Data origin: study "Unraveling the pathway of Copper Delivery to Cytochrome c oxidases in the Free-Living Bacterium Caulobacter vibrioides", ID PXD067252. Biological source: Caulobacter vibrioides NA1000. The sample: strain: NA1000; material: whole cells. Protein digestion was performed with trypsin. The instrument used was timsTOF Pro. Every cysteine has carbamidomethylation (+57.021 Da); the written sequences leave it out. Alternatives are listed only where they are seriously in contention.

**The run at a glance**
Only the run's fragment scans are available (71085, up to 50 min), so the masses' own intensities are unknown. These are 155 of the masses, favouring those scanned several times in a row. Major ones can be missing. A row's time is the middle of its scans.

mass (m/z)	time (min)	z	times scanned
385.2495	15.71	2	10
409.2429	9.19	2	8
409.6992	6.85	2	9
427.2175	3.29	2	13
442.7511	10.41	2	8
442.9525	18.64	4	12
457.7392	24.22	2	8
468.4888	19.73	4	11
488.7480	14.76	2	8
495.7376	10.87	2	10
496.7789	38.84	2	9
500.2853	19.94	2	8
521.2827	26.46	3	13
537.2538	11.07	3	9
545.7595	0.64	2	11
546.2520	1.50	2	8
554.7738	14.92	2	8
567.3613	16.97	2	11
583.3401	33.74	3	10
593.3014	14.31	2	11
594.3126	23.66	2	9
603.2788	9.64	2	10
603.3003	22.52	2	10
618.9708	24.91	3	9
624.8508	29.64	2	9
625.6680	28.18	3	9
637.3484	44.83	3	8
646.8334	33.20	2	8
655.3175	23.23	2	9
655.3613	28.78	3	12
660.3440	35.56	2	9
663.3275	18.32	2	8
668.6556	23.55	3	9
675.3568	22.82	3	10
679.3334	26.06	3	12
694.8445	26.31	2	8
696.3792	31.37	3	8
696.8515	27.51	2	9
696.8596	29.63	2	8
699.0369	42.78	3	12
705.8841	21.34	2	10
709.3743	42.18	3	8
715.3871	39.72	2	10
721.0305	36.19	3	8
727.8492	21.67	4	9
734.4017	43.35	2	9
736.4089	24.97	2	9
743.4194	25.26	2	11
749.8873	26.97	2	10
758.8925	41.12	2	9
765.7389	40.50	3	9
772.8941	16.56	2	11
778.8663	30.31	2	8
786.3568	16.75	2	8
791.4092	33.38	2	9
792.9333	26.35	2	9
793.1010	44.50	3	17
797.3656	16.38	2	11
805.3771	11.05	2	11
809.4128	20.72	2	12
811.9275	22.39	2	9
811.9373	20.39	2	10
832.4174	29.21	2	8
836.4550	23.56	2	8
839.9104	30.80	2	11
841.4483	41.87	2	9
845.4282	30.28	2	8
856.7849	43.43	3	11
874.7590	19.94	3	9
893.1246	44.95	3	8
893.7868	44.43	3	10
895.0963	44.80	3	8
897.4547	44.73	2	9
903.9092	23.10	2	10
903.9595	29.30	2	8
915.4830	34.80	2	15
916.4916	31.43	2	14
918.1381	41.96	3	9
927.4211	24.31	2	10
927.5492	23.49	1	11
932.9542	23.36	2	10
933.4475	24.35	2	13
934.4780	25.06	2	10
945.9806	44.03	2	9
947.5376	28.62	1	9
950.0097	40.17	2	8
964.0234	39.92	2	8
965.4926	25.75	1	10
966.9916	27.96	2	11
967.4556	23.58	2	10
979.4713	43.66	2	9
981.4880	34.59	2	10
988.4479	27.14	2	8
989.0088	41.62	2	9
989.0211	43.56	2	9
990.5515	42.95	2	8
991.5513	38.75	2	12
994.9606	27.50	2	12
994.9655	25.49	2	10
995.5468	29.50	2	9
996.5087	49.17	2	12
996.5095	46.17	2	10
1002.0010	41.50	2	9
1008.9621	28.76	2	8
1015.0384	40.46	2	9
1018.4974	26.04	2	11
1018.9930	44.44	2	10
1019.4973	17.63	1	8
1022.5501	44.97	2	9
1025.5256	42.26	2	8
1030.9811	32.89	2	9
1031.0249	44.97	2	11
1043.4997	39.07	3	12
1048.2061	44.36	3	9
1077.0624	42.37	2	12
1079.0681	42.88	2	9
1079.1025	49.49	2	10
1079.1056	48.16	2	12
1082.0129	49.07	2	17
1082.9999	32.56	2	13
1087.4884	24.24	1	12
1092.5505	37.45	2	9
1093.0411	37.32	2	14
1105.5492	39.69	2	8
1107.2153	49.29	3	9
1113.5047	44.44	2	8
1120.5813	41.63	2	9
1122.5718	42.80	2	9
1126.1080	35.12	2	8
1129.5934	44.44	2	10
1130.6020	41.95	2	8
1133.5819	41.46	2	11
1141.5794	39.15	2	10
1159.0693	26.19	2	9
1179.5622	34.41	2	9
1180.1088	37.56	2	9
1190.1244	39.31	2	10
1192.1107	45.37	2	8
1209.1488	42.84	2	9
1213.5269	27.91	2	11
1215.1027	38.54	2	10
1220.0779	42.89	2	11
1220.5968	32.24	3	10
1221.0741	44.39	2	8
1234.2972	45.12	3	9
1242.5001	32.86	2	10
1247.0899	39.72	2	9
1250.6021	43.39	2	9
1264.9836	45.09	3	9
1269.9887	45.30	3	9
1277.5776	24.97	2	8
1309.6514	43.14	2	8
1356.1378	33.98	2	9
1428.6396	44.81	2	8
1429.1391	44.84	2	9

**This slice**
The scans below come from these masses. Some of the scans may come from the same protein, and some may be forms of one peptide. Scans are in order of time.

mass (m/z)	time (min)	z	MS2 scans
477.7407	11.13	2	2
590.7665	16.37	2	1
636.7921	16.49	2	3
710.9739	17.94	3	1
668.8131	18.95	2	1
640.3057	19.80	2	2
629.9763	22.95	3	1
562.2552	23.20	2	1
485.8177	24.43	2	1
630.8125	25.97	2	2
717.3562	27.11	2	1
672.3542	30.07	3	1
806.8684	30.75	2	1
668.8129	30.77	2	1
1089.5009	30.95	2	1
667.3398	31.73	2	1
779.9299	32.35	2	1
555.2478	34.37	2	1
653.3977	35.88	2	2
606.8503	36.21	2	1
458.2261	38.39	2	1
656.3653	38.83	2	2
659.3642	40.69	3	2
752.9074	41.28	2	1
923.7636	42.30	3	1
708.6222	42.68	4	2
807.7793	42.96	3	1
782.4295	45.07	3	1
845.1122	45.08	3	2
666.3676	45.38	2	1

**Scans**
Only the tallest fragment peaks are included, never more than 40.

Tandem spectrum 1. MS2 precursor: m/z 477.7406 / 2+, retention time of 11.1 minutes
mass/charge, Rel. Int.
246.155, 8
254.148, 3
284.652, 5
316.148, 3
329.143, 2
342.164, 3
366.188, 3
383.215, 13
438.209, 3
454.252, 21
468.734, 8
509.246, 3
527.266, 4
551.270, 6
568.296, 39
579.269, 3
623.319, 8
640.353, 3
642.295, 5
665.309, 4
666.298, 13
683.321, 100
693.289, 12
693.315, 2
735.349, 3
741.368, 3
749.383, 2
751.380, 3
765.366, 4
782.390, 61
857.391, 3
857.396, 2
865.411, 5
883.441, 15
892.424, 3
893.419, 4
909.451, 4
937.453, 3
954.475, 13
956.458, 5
Putative IDs: {"ATVDNAHAR": "99%"}
From: Inositol monophosphatase (CCNA_00309, A0A0H3C6H7)
Identified fragments: 246.155: y2, 383.215: y3, 454.252: y4, 568.296: y5, 284.652: y5²⁺, 683.321: y6, 342.164: y6²⁺, 782.390: y7, 883.441: y8, 366.188: y3-NH3, 551.270: y5-NH3, 665.309: y6-H2O, 666.298: y6-NH3, 765.366: y7-NH3, 254.148: b3-H2O, 468.734: precursor-H2O²⁺, 954.475: precursor, 316.148: TVD internal, 329.143: VDN internal

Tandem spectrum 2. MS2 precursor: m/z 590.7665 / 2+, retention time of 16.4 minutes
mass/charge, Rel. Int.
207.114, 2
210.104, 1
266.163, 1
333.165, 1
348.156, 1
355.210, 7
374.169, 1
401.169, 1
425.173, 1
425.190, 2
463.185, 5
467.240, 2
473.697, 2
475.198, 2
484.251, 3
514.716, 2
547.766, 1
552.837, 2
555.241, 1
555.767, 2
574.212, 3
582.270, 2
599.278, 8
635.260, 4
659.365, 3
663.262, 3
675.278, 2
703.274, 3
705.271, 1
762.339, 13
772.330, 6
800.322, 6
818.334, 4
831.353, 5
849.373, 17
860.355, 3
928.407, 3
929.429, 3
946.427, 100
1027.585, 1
Putative IDs: {"AYPSYDEAHK": "99%"}
From: Inositol monophosphatase (CCNA_00309, A0A0H3C6H7)
Identified fragments: 355.210: y3, 484.251: y4, 599.278: y5, 762.339: y6, 849.373: y7, 425.190: y7²⁺, 946.427: y8, 266.163: y2-H2O, 928.407: y8-H2O, 207.114: a2, 348.156: YPS internal, 463.185: PSYD internal, 663.262: PSYDEA internal

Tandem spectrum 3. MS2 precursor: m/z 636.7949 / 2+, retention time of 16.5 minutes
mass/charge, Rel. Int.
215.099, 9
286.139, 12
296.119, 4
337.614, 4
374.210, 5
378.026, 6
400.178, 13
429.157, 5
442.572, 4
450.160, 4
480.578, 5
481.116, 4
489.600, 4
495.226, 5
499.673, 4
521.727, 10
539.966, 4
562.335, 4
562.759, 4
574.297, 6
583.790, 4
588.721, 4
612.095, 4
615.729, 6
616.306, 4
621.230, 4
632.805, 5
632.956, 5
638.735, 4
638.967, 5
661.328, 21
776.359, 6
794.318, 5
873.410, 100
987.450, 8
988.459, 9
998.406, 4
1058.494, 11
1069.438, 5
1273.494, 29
Putative IDs: {"DVANPDSEAQAR": "99%"}
From: GTPase HflX (hflX, A0A0H3C7H6)
Identified fragments: 374.210: y3, 574.297: y5, 661.328: y6, 776.359: y7, 873.410: y8, 987.450: y9, 1058.494: y10, 215.099: b2, 286.139: b3, 400.178: b4, 988.459: y9+i

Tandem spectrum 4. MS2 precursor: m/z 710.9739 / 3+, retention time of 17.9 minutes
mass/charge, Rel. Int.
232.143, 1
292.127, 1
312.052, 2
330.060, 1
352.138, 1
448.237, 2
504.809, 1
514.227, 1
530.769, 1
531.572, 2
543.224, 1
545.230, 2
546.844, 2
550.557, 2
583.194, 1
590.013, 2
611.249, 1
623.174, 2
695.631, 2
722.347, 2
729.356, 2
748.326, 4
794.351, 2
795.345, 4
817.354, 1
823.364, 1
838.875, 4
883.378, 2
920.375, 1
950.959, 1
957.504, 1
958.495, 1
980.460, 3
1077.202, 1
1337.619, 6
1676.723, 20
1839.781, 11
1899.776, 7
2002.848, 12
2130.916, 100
Putative IDs: {"GAYYSHDQTEPYRDTDGR": "90%"}
From: 17 kDa surface antigen (osrP, A0A0H3C4U7)
Identified fragments: 232.143: y2, 1337.619: y11, 795.345: y13²⁺, 1676.723: y14, 838.875: y14²⁺, 1839.781: y15, 2002.848: y16, 292.127: b3, 1899.776: b16, 545.230: y5-H2O, 2130.916: precursor, 748.326: PYRDTD internal

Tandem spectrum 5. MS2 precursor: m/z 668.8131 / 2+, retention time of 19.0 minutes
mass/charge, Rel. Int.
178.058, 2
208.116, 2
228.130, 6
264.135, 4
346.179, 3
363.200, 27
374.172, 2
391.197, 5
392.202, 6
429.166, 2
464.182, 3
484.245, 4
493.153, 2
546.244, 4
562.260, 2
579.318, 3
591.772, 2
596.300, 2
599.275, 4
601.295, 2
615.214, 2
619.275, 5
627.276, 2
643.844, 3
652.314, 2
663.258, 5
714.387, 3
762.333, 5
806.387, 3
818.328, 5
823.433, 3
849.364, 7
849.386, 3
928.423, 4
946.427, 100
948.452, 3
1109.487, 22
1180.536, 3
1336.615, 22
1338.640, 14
Relative to scan 2, this peptide measures about 156.09 Da heavier. The peaks in common include that scan's y4, y5, y6, y7 and y8.
Putative IDs: {"VGAYPSYDEAHK": "99%"}
From: Inositol monophosphatase (CCNA_00309, A0A0H3C6H7)
Identified fragments: 484.245: y4, 599.275: y5, 762.333: y6, 849.364: y7, 946.427: y8, 1109.487: y9, 1180.536: y10, 619.275: y11²⁺, 228.130: b3, 391.197: b4, 928.423: y8-H2O, 546.244: y9-H2O²⁺, 363.200: a4, 1336.615: precursor, 663.258: PSYDEA internal

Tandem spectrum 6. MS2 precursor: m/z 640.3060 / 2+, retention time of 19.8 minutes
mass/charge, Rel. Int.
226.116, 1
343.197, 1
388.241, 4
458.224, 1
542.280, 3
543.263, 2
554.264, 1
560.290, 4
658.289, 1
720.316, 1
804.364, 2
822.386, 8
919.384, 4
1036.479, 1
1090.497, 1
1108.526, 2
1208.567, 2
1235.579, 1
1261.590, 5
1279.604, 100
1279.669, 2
Putative IDs: {"ATAVDFDGDGRR": "99%"}
From: Membrane-bound lytic murein transglycosylase B (CCNA_03431, A0A0H3CBK3)
Identified fragments: 388.241: y3, 560.290: y5, 822.386: y7, 1036.479: y9, 554.264: y10²⁺, 1208.567: y11, 343.197: b4, 458.224: b5, 720.316: b7, 542.280: y5-H2O, 543.263: y5-NH3, 658.289: y6-NH3, 1090.497: y10-NH3, 226.116: b3-H2O, 1279.604: precursor

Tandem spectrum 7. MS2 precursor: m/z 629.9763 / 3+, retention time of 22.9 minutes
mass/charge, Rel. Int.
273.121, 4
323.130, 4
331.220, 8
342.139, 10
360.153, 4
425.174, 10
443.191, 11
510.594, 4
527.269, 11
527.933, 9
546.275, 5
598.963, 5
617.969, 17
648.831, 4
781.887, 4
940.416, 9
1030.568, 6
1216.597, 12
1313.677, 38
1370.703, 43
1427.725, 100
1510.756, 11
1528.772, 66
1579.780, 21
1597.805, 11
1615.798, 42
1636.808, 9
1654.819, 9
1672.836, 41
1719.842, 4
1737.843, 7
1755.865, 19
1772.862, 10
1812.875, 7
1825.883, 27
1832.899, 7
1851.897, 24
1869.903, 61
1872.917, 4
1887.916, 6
Putative IDs: {"GGTGSTGGPGETQIEIDRR": "90%"}
From: GTPase HflX (hflX, A0A0H3C7H6)
Identified fragments: 331.220: y2, 1030.568: y8, 1313.677: y11, 1370.703: y12, 1427.725: y13, 1528.772: y14, 1615.798: y15, 1672.836: y16, 273.121: b4, 360.153: b5, 648.831: y11-NH3²⁺, 1510.756: y14-H2O, 1597.805: y15-H2O, 1654.819: y16-H2O, 1755.865: y17-H2O, 1812.875: y18-H2O, 342.139: b5-H2O, 443.191: b6-H2O, 1887.916: precursor

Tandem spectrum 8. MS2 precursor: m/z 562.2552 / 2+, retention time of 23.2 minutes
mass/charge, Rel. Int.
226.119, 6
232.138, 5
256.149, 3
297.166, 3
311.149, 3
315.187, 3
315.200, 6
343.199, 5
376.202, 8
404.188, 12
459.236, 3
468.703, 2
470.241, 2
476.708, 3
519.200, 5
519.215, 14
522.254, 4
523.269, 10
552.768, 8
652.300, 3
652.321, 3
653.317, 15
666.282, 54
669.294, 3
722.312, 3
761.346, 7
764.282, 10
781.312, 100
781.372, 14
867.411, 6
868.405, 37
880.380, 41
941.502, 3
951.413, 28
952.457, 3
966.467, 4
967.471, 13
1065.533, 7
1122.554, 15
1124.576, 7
Compared with scan 6, the neutral mass is about 156.10 Da lighter. The peaks in common include that scan's b4. Shifted by that mass: that scan's y3 to 232.138 (y2 here), y5 to 404.188 (y4 here), y7 to 666.282 (y6 here), y9 to 880.380 (y8 here).
Putative IDs: {"ATAVDFDGDGR": "99%"}
From: Membrane-bound lytic murein transglycosylase B (CCNA_03431, A0A0H3CBK3)
Identified fragments: 232.138: y2, 404.188: y4, 519.215: y5, 666.282: y6, 781.312: y7, 880.380: y8, 951.413: y9, 343.199: b4, 764.282: y7-NH3, 226.119: b3-H2O, 315.200: a4

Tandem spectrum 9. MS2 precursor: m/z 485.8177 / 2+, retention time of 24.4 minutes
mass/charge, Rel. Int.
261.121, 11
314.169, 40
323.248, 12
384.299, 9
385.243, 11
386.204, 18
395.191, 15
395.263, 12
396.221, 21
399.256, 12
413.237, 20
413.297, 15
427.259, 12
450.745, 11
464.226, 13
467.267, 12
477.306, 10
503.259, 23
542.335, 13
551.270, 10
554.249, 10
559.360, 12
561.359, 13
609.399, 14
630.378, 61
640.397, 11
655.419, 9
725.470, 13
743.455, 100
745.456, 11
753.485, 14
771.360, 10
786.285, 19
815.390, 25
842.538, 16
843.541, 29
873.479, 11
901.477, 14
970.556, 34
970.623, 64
Putative IDs: {"KVIAELVAK": "98%"}
From: Haloalkane dehalogenase (dhmA, B8H3S9)
Identified fragments: 630.378: y6, 743.455: y7, 842.538: y8, 753.485: b7, 725.470: y7-H2O, 323.248: b3-H2O, 395.263: b4-NH3, 477.306: precursor-NH3²⁺, 970.623: precursor, 314.169: IAE internal, 413.237: VIAE internal

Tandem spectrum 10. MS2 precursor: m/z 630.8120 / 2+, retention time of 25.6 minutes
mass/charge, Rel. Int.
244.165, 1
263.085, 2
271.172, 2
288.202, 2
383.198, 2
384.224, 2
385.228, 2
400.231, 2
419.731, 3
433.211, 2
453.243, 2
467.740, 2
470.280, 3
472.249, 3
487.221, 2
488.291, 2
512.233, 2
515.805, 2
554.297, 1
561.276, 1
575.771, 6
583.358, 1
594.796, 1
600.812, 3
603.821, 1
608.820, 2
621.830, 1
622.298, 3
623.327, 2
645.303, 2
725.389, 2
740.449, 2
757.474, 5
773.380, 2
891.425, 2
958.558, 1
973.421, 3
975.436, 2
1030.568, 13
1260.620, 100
Putative IDs: {"DDASDLRAEIR": "90%"}
From: GTP 3',8-cyclase (moaA, Q9AC48)
Identified fragments: 288.202: y2, 488.291: y4, 757.474: y6, 1030.568: y9, 973.421: b9, 487.221: b9²⁺, 271.172: y2-NH3, 470.280: y4-H2O, 740.449: y6-NH3, 622.298: precursor-NH3²⁺, 1260.620: precursor

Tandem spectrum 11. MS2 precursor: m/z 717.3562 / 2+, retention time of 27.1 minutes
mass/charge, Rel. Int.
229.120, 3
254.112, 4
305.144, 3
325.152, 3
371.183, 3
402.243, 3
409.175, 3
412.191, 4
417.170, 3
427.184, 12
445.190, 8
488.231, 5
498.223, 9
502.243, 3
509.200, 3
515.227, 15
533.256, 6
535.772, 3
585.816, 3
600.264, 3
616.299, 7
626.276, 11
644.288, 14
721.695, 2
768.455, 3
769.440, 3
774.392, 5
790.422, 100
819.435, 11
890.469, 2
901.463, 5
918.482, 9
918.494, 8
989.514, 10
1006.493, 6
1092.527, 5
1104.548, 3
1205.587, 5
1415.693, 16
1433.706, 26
Putative IDs: {"EVTDAQPSGFQVR": "99%"}
From: Polyketide cyclase/dehydrase-family protein (CCNA_03814, A0A0H3CE58)
Identified fragments: 402.243: y3, 790.422: y7, 918.482: y8, 989.514: y9, 1104.548: y10, 1205.587: y11, 229.120: b2, 445.190: b4, 644.288: b6, 901.463: y8-NH3, 427.184: b4-H2O, 498.223: b5-H2O, 626.276: b6-H2O, 1433.706: precursor

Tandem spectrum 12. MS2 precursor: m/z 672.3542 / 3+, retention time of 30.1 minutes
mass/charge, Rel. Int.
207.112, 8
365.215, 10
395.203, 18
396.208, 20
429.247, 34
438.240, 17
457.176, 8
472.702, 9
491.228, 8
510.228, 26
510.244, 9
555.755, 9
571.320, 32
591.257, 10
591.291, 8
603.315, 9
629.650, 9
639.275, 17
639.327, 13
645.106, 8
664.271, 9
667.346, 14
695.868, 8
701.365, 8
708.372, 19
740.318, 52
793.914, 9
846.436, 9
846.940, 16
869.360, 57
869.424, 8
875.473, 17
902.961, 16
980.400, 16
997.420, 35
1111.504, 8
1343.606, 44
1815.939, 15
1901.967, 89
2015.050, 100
Putative IDs: {"LPNGGSVLHMTTVHAAPGQK": "90%"}
From: Polyketide cyclase/dehydrase-family protein (CCNA_03814, A0A0H3CE58)
Identified fragments: 429.247: y4, 571.320: y6, 708.372: y7, 639.327: y12²⁺, 695.868: y13²⁺, 902.961: y18²⁺, 1901.967: y19, 875.473: b9, 438.240: b9²⁺, 793.914: b16²⁺, 2015.050: precursor

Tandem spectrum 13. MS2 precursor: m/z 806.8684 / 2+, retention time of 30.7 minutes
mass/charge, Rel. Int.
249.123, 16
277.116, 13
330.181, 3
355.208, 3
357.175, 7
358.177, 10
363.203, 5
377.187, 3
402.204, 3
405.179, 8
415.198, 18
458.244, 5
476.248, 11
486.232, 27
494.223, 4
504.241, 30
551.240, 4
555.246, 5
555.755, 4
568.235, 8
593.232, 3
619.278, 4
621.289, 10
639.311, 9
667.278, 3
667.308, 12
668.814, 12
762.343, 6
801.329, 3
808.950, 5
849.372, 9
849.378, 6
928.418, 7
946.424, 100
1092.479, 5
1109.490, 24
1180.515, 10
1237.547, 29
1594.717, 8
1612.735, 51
Compared with scan 5, the neutral mass is about 276.11 Da heavier. The peaks in common include scan 5's y6, y7, y8, y9, y10 and y11²⁺. Shifted by that mass: that scan's b3 to 504.241 (b5 here), b4 to 667.308 (b6 here).
Putative IDs: {"EFVGAYPSYDEAHK": "99%"}
From: Inositol monophosphatase (CCNA_00309, A0A0H3C6H7)
Identified fragments: 355.208: y3, 762.343: y6, 849.372: y7, 946.424: y8, 1109.490: y9, 555.246: y9²⁺, 1180.515: y10, 1237.547: y11, 619.278: y11²⁺, 668.814: y12²⁺, 277.116: b2, 504.241: b5, 667.308: b6, 928.418: y8-H2O, 358.177: b3-H2O, 415.198: b4-H2O, 486.232: b5-H2O, 249.123: a2, 476.248: a5, 639.311: a6, 1612.735: precursor

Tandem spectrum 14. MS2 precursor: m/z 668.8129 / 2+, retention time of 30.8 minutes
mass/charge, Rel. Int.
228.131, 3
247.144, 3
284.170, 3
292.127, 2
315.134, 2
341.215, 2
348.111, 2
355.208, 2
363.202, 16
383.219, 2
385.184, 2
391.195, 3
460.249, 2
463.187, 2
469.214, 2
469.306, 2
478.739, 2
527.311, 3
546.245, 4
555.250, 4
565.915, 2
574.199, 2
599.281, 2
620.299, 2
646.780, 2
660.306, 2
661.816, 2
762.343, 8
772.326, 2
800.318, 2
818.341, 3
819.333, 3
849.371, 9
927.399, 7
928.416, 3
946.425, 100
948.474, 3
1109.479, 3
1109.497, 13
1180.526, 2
Same precursor as scan 5, but 12 min later. The peaks in common include scan 5's b3, b4, y5, y6, y7, y8, y9 and y10.
Putative IDs: {"VGAYPSYDEAHK": "99%"}
From: Inositol monophosphatase (CCNA_00309, A0A0H3C6H7)
Identified fragments: 284.170: y2, 355.208: y3, 599.281: y5, 762.343: y6, 849.371: y7, 946.425: y8, 1109.497: y9, 555.250: y9²⁺, 1180.526: y10, 228.131: b3, 391.195: b4, 928.416: y8-H2O, 546.245: y9-H2O²⁺, 363.202: a4, 660.306: precursor-NH3²⁺, 292.127: GAY internal

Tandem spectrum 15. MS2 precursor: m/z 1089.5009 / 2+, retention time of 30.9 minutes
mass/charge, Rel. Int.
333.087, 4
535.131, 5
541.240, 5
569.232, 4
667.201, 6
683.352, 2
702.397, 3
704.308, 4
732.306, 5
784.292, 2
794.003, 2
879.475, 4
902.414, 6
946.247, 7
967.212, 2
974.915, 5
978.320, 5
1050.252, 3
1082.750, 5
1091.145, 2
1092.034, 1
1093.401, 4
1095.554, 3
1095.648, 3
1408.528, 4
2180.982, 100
Putative IDs: {"GCDITLIETM(ox)PLGEVDQDR": "60%"}
From: GTP 3',8-cyclase (moaA, Q9AC48), if the peptide is right
Identified fragments: 333.087: b3, 902.414: b8

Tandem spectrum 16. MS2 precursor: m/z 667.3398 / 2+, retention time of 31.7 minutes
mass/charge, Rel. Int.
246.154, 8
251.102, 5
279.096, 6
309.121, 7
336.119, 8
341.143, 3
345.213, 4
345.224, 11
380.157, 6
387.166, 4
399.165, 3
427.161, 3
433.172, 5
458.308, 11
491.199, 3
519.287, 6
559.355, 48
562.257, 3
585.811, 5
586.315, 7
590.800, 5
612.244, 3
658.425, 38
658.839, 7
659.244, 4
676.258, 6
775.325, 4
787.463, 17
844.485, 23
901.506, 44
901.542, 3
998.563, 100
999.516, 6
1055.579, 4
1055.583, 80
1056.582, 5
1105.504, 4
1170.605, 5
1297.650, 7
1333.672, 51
Putative IDs: {"YDGPGGEVTLVAR": "99%"}
From: GTPase HflX (hflX, A0A0H3C7H6)
Identified fragments: 246.154: y2, 345.224: y3, 458.308: y4, 559.355: y5, 658.425: y6, 787.463: y7, 844.485: y8, 901.506: y9, 998.563: y10, 1055.583: y11, 1170.605: y12, 585.811: y12²⁺, 279.096: b2, 336.119: b3, 433.172: b4, 676.258: b7, 775.325: b8, 519.287: y11-H2O²⁺, 251.102: a2, 1333.672: precursor, 341.143: PGGE internal, 1056.582: y11+i

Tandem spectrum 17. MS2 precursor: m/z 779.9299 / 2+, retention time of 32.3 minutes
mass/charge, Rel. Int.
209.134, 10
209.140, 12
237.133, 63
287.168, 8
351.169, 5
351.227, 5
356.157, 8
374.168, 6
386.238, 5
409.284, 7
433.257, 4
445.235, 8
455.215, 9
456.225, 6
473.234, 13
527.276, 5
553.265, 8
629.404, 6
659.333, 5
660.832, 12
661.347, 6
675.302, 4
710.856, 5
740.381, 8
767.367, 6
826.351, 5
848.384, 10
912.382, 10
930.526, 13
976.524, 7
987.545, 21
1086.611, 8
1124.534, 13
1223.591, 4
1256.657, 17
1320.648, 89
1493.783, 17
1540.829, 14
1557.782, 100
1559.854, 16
Putative IDs: none found
Several fragments fit a peptide of similar m/z: HVPVLVSEDMVGM(ox)K, charge 2, m/z 778.89; its peaks: 237.133: b2, 351.169: y3, 433.257: b4, 912.382: y8, 1124.534: y10, 1320.648: y12

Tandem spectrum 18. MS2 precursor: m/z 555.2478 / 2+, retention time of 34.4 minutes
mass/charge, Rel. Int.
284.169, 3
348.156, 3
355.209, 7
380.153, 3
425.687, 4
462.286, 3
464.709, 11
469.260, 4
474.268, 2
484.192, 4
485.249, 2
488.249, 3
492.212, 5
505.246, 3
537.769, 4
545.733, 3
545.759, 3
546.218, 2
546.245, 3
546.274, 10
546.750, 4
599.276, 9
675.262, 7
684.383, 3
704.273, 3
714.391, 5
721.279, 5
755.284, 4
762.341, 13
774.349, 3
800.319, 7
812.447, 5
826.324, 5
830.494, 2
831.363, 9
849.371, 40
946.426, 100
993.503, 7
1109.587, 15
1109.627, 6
Against scan 2, the neutral mass is about 71.04 Da lighter. Shared peaks include that scan's y3, y5, y6, y7 and y8.
Putative IDs: {"YPSYDEAHK": "99%"}
From: Inositol monophosphatase (CCNA_00309, A0A0H3C6H7)
Identified fragments: 284.169: y2, 355.209: y3, 599.276: y5, 762.341: y6, 849.371: y7, 946.426: y8, 348.156: b3, 755.284: b6, 826.324: b7, 831.363: y7-H2O, 464.709: y8-H2O²⁺, 546.245: precursor-H2O²⁺

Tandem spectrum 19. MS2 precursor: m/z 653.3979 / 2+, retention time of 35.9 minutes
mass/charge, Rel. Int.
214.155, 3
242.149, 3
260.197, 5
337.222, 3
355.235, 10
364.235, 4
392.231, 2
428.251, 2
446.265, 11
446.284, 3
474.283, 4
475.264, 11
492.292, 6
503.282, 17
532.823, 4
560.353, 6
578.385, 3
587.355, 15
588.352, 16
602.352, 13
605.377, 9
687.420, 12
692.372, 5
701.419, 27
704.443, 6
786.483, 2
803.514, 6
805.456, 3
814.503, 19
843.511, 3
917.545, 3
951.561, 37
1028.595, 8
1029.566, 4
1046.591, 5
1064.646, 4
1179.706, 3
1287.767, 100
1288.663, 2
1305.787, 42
Putative IDs: {"QLLHIVVGGELK": "99%"}
From: Inositol monophosphatase (CCNA_00309, A0A0H3C6H7)
Identified fragments: 260.197: y2, 446.265: y4, 503.282: y5, 602.352: y6, 701.419: y7, 814.503: y8, 951.561: y9, 1064.646: y10, 532.823: y10²⁺, 242.149: b2, 355.235: b3, 492.292: b4, 605.377: b5, 704.443: b6, 803.514: b7, 1046.591: b10, 428.251: y4-H2O, 337.222: b3-H2O, 474.283: b4-H2O, 475.264: b4-NH3, 588.352: b5-NH3, 687.420: b6-NH3, 786.483: b7-NH3, 843.511: b8-NH3, 1028.595: b10-H2O, 1029.566: b10-NH3, 214.155: a2, 1305.787: precursor, 364.235: LLH internal

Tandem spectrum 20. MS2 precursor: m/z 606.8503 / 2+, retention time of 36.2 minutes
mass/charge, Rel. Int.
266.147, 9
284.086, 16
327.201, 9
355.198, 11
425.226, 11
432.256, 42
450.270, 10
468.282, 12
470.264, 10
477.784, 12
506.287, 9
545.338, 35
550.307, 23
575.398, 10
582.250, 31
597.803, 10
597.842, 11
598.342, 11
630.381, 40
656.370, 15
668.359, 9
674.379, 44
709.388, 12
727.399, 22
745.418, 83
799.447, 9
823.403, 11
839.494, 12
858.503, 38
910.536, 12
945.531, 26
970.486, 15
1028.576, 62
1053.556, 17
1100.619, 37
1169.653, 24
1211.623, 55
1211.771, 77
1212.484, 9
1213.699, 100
Putative IDs: {"LAT(-h2o)SLAELGVTR": "90%"}
From: Uncharacterized protein (CCNA_01154, A0A0H3C7F4)
Identified fragments: 432.256: y4, 545.338: y5, 674.379: y6, 745.418: y7, 858.503: y8, 945.531: y9, 1028.576: y10, 550.307: y11²⁺, 355.198: b4, 468.282: b5, 668.359: b7, 656.370: y6-H2O, 727.399: y7-H2O, 450.270: b5-H2O, 327.201: a4, 597.842: precursor-H2O²⁺, 598.342: precursor-NH3²⁺

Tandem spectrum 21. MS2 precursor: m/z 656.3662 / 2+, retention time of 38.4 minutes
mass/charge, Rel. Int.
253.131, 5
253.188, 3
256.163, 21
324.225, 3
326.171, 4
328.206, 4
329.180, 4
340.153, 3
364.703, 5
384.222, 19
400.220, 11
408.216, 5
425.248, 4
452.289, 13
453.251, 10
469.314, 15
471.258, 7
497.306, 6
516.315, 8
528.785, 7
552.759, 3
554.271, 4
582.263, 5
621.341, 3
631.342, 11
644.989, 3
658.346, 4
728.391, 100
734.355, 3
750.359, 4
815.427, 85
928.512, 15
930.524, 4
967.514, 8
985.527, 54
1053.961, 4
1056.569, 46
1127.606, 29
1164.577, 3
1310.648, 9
Putative IDs: {"AIAAGLSPDLLDR": "99%"}
From: Membrane-bound lytic murein transglycosylase B (CCNA_03431, A0A0H3CBK3)
Identified fragments: 516.315: y4, 631.342: y5, 728.391: y6, 364.703: y6²⁺, 815.427: y7, 408.216: y7²⁺, 928.512: y8, 985.527: y9, 1056.569: y10, 528.785: y10²⁺, 1127.606: y11, 256.163: b3, 384.222: b5, 497.306: b6, 967.514: y9-H2O, 469.314: a6, 326.171: PDL internal, 329.180: AGLS internal

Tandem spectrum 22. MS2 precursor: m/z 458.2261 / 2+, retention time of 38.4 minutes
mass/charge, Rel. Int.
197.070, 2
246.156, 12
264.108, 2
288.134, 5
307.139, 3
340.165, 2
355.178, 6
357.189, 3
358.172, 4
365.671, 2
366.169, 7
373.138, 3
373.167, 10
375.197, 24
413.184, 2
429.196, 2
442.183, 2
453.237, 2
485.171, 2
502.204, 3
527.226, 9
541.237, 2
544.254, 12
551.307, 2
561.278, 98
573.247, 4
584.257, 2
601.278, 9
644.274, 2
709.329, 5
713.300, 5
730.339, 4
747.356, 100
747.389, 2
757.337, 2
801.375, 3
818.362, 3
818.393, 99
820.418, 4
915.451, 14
Putative IDs: {"PAWWEAR": "99%"}
From: Membrane-bound lytic murein transglycosylase B (CCNA_03431, A0A0H3CBK3)
Identified fragments: 246.156: y2, 375.197: y3, 561.278: y4, 747.356: y5, 818.393: y6, 355.178: b3, 357.189: y3-H2O, 358.172: y3-NH3, 544.254: y4-NH3, 365.671: y5-NH3²⁺, 915.451: precursor, 373.167: WW internal, 502.204: WWE internal, 573.247: AWWE internal

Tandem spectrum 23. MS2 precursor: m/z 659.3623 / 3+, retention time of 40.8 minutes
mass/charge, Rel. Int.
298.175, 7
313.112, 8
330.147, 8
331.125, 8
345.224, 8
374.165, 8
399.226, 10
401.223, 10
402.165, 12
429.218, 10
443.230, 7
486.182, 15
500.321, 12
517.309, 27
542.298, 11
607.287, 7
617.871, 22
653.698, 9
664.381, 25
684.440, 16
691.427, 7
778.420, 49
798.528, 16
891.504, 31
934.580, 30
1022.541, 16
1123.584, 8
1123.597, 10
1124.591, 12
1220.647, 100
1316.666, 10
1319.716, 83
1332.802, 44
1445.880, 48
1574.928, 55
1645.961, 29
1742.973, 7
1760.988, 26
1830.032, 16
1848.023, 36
Putative IDs: {"GASDAELVDAIHLAIGAKPK": "90%"}
From: GTP 3',8-cyclase (moaA, Q9AC48)
Identified fragments: 500.321: y5, 684.440: y7, 934.580: y9, 1332.802: y13, 1445.880: y14, 1574.928: y15, 1645.961: y16, 1760.988: y17, 1848.023: y18, 331.125: b4, 402.165: b5, 1742.973: y17-H2O, 1830.032: y18-H2O, 313.112: b4-H2O, 374.165: a5, 399.226: LVDA internal
Probably co-isolated: VPTMLNFTAGIR, charge 2, m/z 660.36; its peaks: 298.175: b3, 345.224: y3, 429.218: b4, 517.309: y5, 542.298: b5, 664.381: y6, 778.420: y7, 891.504: y8, 1022.541: y9, 1123.597: y10, 1220.647: y11

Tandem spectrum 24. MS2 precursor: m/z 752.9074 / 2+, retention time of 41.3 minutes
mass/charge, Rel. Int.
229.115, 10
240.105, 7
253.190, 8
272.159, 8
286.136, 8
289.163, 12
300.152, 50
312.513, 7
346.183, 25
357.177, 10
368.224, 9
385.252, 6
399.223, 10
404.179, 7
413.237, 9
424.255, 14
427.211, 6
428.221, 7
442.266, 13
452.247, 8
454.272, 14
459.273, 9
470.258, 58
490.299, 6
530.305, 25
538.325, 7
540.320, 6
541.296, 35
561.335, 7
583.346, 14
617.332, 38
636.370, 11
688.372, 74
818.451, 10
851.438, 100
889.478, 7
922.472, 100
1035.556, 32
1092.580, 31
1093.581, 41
Putative IDs: {"LQVELARLDYER": "70%"}
From: GTPase HflX (hflX, A0A0H3C7H6), if the peptide is right
Identified fragments: 851.438: y6, 922.472: y7, 1035.556: y8, 470.258: b4, 583.346: b5, 452.247: b4-H2O, 636.370: b6-H2O, 442.266: a4, 357.177: QVE internal, 413.237: VELA internal

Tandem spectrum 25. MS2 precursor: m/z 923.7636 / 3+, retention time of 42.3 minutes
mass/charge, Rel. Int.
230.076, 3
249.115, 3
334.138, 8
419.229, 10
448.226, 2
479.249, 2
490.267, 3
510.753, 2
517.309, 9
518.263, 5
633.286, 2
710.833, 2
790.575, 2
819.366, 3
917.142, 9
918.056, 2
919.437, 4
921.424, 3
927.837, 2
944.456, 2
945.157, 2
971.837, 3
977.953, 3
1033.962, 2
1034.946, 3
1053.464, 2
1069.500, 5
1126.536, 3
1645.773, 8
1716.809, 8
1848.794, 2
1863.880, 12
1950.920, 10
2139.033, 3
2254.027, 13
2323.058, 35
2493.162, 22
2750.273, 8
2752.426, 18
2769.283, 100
Putative IDs: {"FEGLADWSFAPHYTEVTDADGTALR": "99%"}
From: Haloalkane dehalogenase (dhmA, B8H3S9)
Identified fragments: 517.309: y5, 919.437: y9, 1645.773: y15, 1716.809: y16, 1863.880: y17, 1950.920: y18, 2323.058: y21, 2493.162: y23, 334.138: b3, 518.263: b5, 633.286: b6, 819.366: b7, 1053.464: b9, 1033.962: b18²⁺, 490.267: a5, 2769.283: precursor

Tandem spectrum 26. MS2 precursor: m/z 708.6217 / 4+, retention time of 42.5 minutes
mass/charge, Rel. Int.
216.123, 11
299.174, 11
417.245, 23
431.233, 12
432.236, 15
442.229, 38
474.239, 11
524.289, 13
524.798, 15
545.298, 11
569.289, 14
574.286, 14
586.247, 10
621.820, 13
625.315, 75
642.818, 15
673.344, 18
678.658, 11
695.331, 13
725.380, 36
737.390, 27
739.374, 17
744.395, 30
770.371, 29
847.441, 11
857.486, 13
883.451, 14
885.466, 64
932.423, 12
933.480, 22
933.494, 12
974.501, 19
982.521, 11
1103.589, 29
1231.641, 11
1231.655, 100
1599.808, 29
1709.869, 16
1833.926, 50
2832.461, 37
Putative IDs: {"HEGRPVLGSIGQPYVNEIFIGHAGGAR": "90%"}
From: Histidinol-phosphatase (CCNA_02335, A0A0H3CA67)
Identified fragments: 431.233: y5, 216.123: y5²⁺, 625.315: y7, 885.466: y9, 933.494: b9, 1103.589: b11, 1231.655: b12, 1833.926: b17, 737.390: b14-H2O²⁺
Probably co-isolated: KPETDAQLVAESIAQQLER, charge 3, m/z 709.37; its peaks: 417.245: y3, 744.395: y6, 770.371: b7, 857.486: y7, 883.451: b8, 982.521: b9, 1709.869: b16

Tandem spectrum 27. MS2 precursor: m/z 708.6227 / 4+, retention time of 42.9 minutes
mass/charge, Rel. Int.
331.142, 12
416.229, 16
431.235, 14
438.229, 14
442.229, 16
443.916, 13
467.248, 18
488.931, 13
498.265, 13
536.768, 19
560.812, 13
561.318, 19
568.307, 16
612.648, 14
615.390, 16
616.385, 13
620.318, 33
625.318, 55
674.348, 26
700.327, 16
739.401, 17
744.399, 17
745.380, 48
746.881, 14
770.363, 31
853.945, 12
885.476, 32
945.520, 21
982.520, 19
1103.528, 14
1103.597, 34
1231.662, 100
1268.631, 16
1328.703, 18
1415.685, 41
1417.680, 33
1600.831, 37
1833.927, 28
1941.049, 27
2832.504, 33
The same precursor as scan 26 and at about the same time. The peaks in common include scan 26's b11, b12, b17, y5, y7 and y9.
Putative IDs: {"HEGRPVLGSIGQPYVNEIFIGHAGGAR": "90%"}
From: Histidinol-phosphatase (CCNA_02335, A0A0H3CA67)
Identified fragments: 431.235: y5, 625.318: y7, 885.476: y9, 1600.831: y15, 467.248: b9²⁺, 1103.597: b11, 1231.662: b12, 1328.703: b13, 1833.927: b17

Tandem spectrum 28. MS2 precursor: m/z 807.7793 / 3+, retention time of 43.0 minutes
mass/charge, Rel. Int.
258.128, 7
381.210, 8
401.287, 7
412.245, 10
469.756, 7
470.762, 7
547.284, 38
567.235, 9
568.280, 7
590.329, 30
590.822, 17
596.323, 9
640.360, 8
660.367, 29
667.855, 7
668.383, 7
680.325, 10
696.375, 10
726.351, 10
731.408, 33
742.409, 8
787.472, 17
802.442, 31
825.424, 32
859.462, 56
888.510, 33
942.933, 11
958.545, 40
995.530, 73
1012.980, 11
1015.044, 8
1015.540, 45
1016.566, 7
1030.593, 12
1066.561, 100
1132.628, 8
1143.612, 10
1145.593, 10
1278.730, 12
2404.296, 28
Putative IDs: {"NARPEGTVLGALVGAGVGAAIGNASAK": "99%"}
From: 17 kDa surface antigen (osrP, A0A0H3C4U7)
Identified fragments: 547.284: y6, 660.367: y7, 731.408: y8, 802.442: y9, 859.462: y10, 958.545: y11, 1015.540: y12, 1143.612: y14, 742.409: y18²⁺, 568.280: b5, 726.351: b7, 825.424: b8, 469.756: b9²⁺, 995.530: b10, 1066.561: b11, 590.329: b12²⁺, 1278.730: b13, 668.383: b14²⁺, 470.762: y11-H2O²⁺, 1015.044: b23-NH3²⁺
Probably co-isolated: IIEQTAATSLADILR, charge 2, m/z 807.95; its peaks: 401.287: y3, 787.472: y7, 888.510: y8, 1030.593: y10

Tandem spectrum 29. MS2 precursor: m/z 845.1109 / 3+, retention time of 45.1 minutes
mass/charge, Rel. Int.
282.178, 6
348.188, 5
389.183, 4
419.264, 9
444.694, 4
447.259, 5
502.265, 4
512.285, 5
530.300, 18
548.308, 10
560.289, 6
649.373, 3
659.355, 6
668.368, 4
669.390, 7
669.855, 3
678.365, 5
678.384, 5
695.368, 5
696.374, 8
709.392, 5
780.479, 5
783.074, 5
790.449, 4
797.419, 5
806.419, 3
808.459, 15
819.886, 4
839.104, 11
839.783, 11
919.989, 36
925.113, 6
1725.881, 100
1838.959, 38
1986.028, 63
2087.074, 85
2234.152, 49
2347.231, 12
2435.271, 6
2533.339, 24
Putative IDs: {"VSLFTFLPQYPTDKVEPEVAPR": "90%"}
From: Uncharacterized protein (CCNA_01154, A0A0H3C7F4)
Identified fragments: 668.368: y6, 797.419: y7, 1725.881: y15, 1838.959: y16, 919.989: y16²⁺, 1986.028: y17, 2087.074: y18, 2234.152: y19, 2347.231: y20, 447.259: b4, 548.308: b5, 695.368: b6, 808.459: b7, 282.178: b3-H2O, 530.300: b5-H2O, 790.449: b7-H2O, 419.264: a4, 839.104: precursor-H2O³⁺, 2533.339: precursor, 389.183: PQY internal, 502.265: LPQY internal

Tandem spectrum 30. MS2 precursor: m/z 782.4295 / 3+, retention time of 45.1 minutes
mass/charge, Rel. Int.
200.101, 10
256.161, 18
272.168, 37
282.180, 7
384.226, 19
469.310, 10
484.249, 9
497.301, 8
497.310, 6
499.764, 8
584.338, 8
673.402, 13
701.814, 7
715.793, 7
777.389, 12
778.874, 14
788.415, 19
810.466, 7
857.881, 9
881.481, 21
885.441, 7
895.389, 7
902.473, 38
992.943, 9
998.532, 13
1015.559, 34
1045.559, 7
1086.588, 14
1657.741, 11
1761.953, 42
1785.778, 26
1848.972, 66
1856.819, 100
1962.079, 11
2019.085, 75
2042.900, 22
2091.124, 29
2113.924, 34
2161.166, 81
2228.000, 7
Compared with scan 21, this peptide measures about 1033.55 Da heavier. The peaks in common include scan 21's b3, b5 and b6. Moved by the same mass, divided by the ion's charge: that scan's y6 to 1761.953 (y16 here), y6²⁺ to 881.481 (y16²⁺ here), y7 to 1848.972 (y17 here), y8 to 1962.079 (y18 here), y9 to 2019.085 (y19 here).
Putative IDs: {"AIAAGLSPDLLDRELGGVIPDPR": "90%"}
From: Membrane-bound lytic murein transglycosylase B (CCNA_03431, A0A0H3CBK3)
Identified fragments: 272.168: y2, 484.249: y4, 1761.953: y16, 881.481: y16²⁺, 1848.972: y17, 1962.079: y18, 2019.085: y19, 1045.559: y20²⁺, 2161.166: y21, 256.161: b3, 384.226: b5, 497.310: b6, 584.338: b7, 788.415: b16-NH3²⁺, 469.310: a6
Probably co-isolated: YEDHDAYGAHTLGQVGAAWALNDNATVLR, charge 4, m/z 782.87; its peaks: 673.402: y6, 902.473: y8, 1015.559: y9, 1086.588: y10, 1785.778: b17, 1856.819: b18, 2042.900: b19, 2113.924: b20

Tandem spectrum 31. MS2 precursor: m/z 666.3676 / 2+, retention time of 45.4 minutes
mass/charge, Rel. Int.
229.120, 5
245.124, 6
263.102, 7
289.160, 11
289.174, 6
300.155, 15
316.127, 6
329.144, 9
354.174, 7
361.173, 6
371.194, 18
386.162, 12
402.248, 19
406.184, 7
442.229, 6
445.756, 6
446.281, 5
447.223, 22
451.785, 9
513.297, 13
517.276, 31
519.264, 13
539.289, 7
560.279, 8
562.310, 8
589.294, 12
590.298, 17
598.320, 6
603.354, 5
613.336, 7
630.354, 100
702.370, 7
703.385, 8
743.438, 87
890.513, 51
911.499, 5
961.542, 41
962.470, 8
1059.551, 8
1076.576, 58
Putative IDs: {"AALDAFILDLNR": "99%"}
From: Histidinol-phosphatase (CCNA_02335, A0A0H3CA67)
Identified fragments: 289.160: y2, 402.248: y3, 517.276: y4, 630.354: y5, 743.438: y6, 890.513: y7, 445.756: y7²⁺, 961.542: y8, 1076.576: y9, 371.194: b4, 442.229: b5, 589.294: b6, 702.370: b7, 613.336: y5-NH3, 1059.551: y9-NH3, 300.155: ALD internal, 447.223: LDAF internal

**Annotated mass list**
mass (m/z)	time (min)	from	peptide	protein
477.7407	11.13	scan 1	ATVDNAHAR	Inositol monophosphatase (A0A0H3C6H7)
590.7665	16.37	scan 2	AYPSYDEAHK	Inositol monophosphatase (A0A0H3C6H7)
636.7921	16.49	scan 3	DVANPDSEAQAR	hflX
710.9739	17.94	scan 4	GAYYSHDQTEPYRDTDGR	osrP
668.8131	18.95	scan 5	VGAYPSYDEAHK	Inositol monophosphatase (A0A0H3C6H7)
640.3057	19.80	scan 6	ATAVDFDGDGRR	Membrane-bound lytic murein transglycosylase B (A0A0H3CBK3)
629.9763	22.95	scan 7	GGTGSTGGPGETQIEIDRR	hflX
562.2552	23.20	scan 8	ATAVDFDGDGR	Membrane-bound lytic murein transglycosylase B (A0A0H3CBK3)
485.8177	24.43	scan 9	KVIAELVAK	dhmA
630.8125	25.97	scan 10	DDASDLRAEIR	moaA
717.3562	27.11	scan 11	EVTDAQPSGFQVR	Polyketide cyclase/dehydrase-family protein (A0A0H3CE58)
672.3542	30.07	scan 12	LPNGGSVLHMTTVHAAPGQK	Polyketide cyclase/dehydrase-family protein (A0A0H3CE58)
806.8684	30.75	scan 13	EFVGAYPSYDEAHK	Inositol monophosphatase (A0A0H3C6H7)
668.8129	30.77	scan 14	VGAYPSYDEAHK	Inositol monophosphatase (A0A0H3C6H7)
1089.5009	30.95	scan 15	GCDITLIETM(ox)PLGEVDQDR (uncertain)	moaA, if the peptide is right
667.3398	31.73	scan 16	YDGPGGEVTLVAR	hflX
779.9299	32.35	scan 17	not assigned	-
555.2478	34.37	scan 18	YPSYDEAHK	Inositol monophosphatase (A0A0H3C6H7)
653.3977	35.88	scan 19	QLLHIVVGGELK	Inositol monophosphatase (A0A0H3C6H7)
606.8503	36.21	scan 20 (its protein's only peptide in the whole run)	LAT(-h2o)SLAELGVTR	Uncharacterized protein (A0A0H3C7F4) (rests on one peptide)
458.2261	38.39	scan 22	PAWWEAR	Membrane-bound lytic murein transglycosylase B (A0A0H3CBK3)
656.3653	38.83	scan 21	AIAAGLSPDLLDR	Membrane-bound lytic murein transglycosylase B (A0A0H3CBK3)
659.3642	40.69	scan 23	GASDAELVDAIHLAIGAKPK	moaA
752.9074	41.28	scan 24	LQVELARLDYER (uncertain)	hflX, if the peptide is right
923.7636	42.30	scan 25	FEGLADWSFAPHYTEVTDADGTALR	dhmA
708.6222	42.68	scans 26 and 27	HEGRPVLGSIGQPYVNEIFIGHAGGAR	Histidinol-phosphatase (A0A0H3CA67)
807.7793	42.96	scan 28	NARPEGTVLGALVGAGVGAAIGNASAK	osrP
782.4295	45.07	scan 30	AIAAGLSPDLLDRELGGVIPDPR	Membrane-bound lytic murein transglycosylase B (A0A0H3CBK3)
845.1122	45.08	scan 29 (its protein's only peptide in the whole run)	VSLFTFLPQYPTDKVEPEVAPR	Uncharacterized protein (A0A0H3C7F4) (rests on one peptide)
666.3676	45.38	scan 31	AALDAFILDLNR	Histidinol-phosphatase (A0A0H3CA67)

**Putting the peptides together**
- Scans 1, 2, 5, 13, 14, 18 and 19: 6 peptides of Inositol monophosphatase (CCNA_00309, A0A0H3C6H7). These scans cover residues 8-19, 33-46 and 54-62 of its 77 residues.
- Scans 3, 7 and 16: 3 peptides of GTPase HflX (hflX, A0A0H3C7H6). These scans cover residues 163-181, 301-312 and 411-423 of its 446 residues. Scan 24 may belong here too.
- Scans 4 and 28: 2 peptides of 17 kDa surface antigen (osrP, A0A0H3C4U7). These scans cover residues 244-270 and 275-292 of its 332 residues.
- Scans 6, 8, 21, 22 and 30: 5 peptides of Membrane-bound lytic murein transglycosylase B (CCNA_03431, A0A0H3CBK3). These scans cover residues 70-92, 224-235 and 285-291 of its 433 residues.
- Scans 9 and 25: 2 peptides of Haloalkane dehalogenase (dhmA, B8H3S9). These scans cover residues 11-35 and 64-72 of its 302 residues.
- Scans 10 and 23: 2 peptides of GTP 3',8-cyclase (moaA, Q9AC48). These scans cover residues 296-306 and 308-327 of its 349 residues. Scan 15 may belong here too.
- Scans 11 and 12: 2 peptides of Polyketide cyclase/dehydrase-family protein (CCNA_03814, A0A0H3CE58). These scans cover residues 21-33 and 83-102 of its 173 residues.
- Scans 20 and 29: 2 peptides of Uncharacterized protein (CCNA_01154, A0A0H3C7F4). These scans cover residues 2-23 and 175-186 of its 229 residues.
- Scans 26, 27 and 31: 2 peptides of Histidinol-phosphatase (CCNA_02335, A0A0H3CA67). These scans cover residues 9-20 and 122-148 of its 278 residues.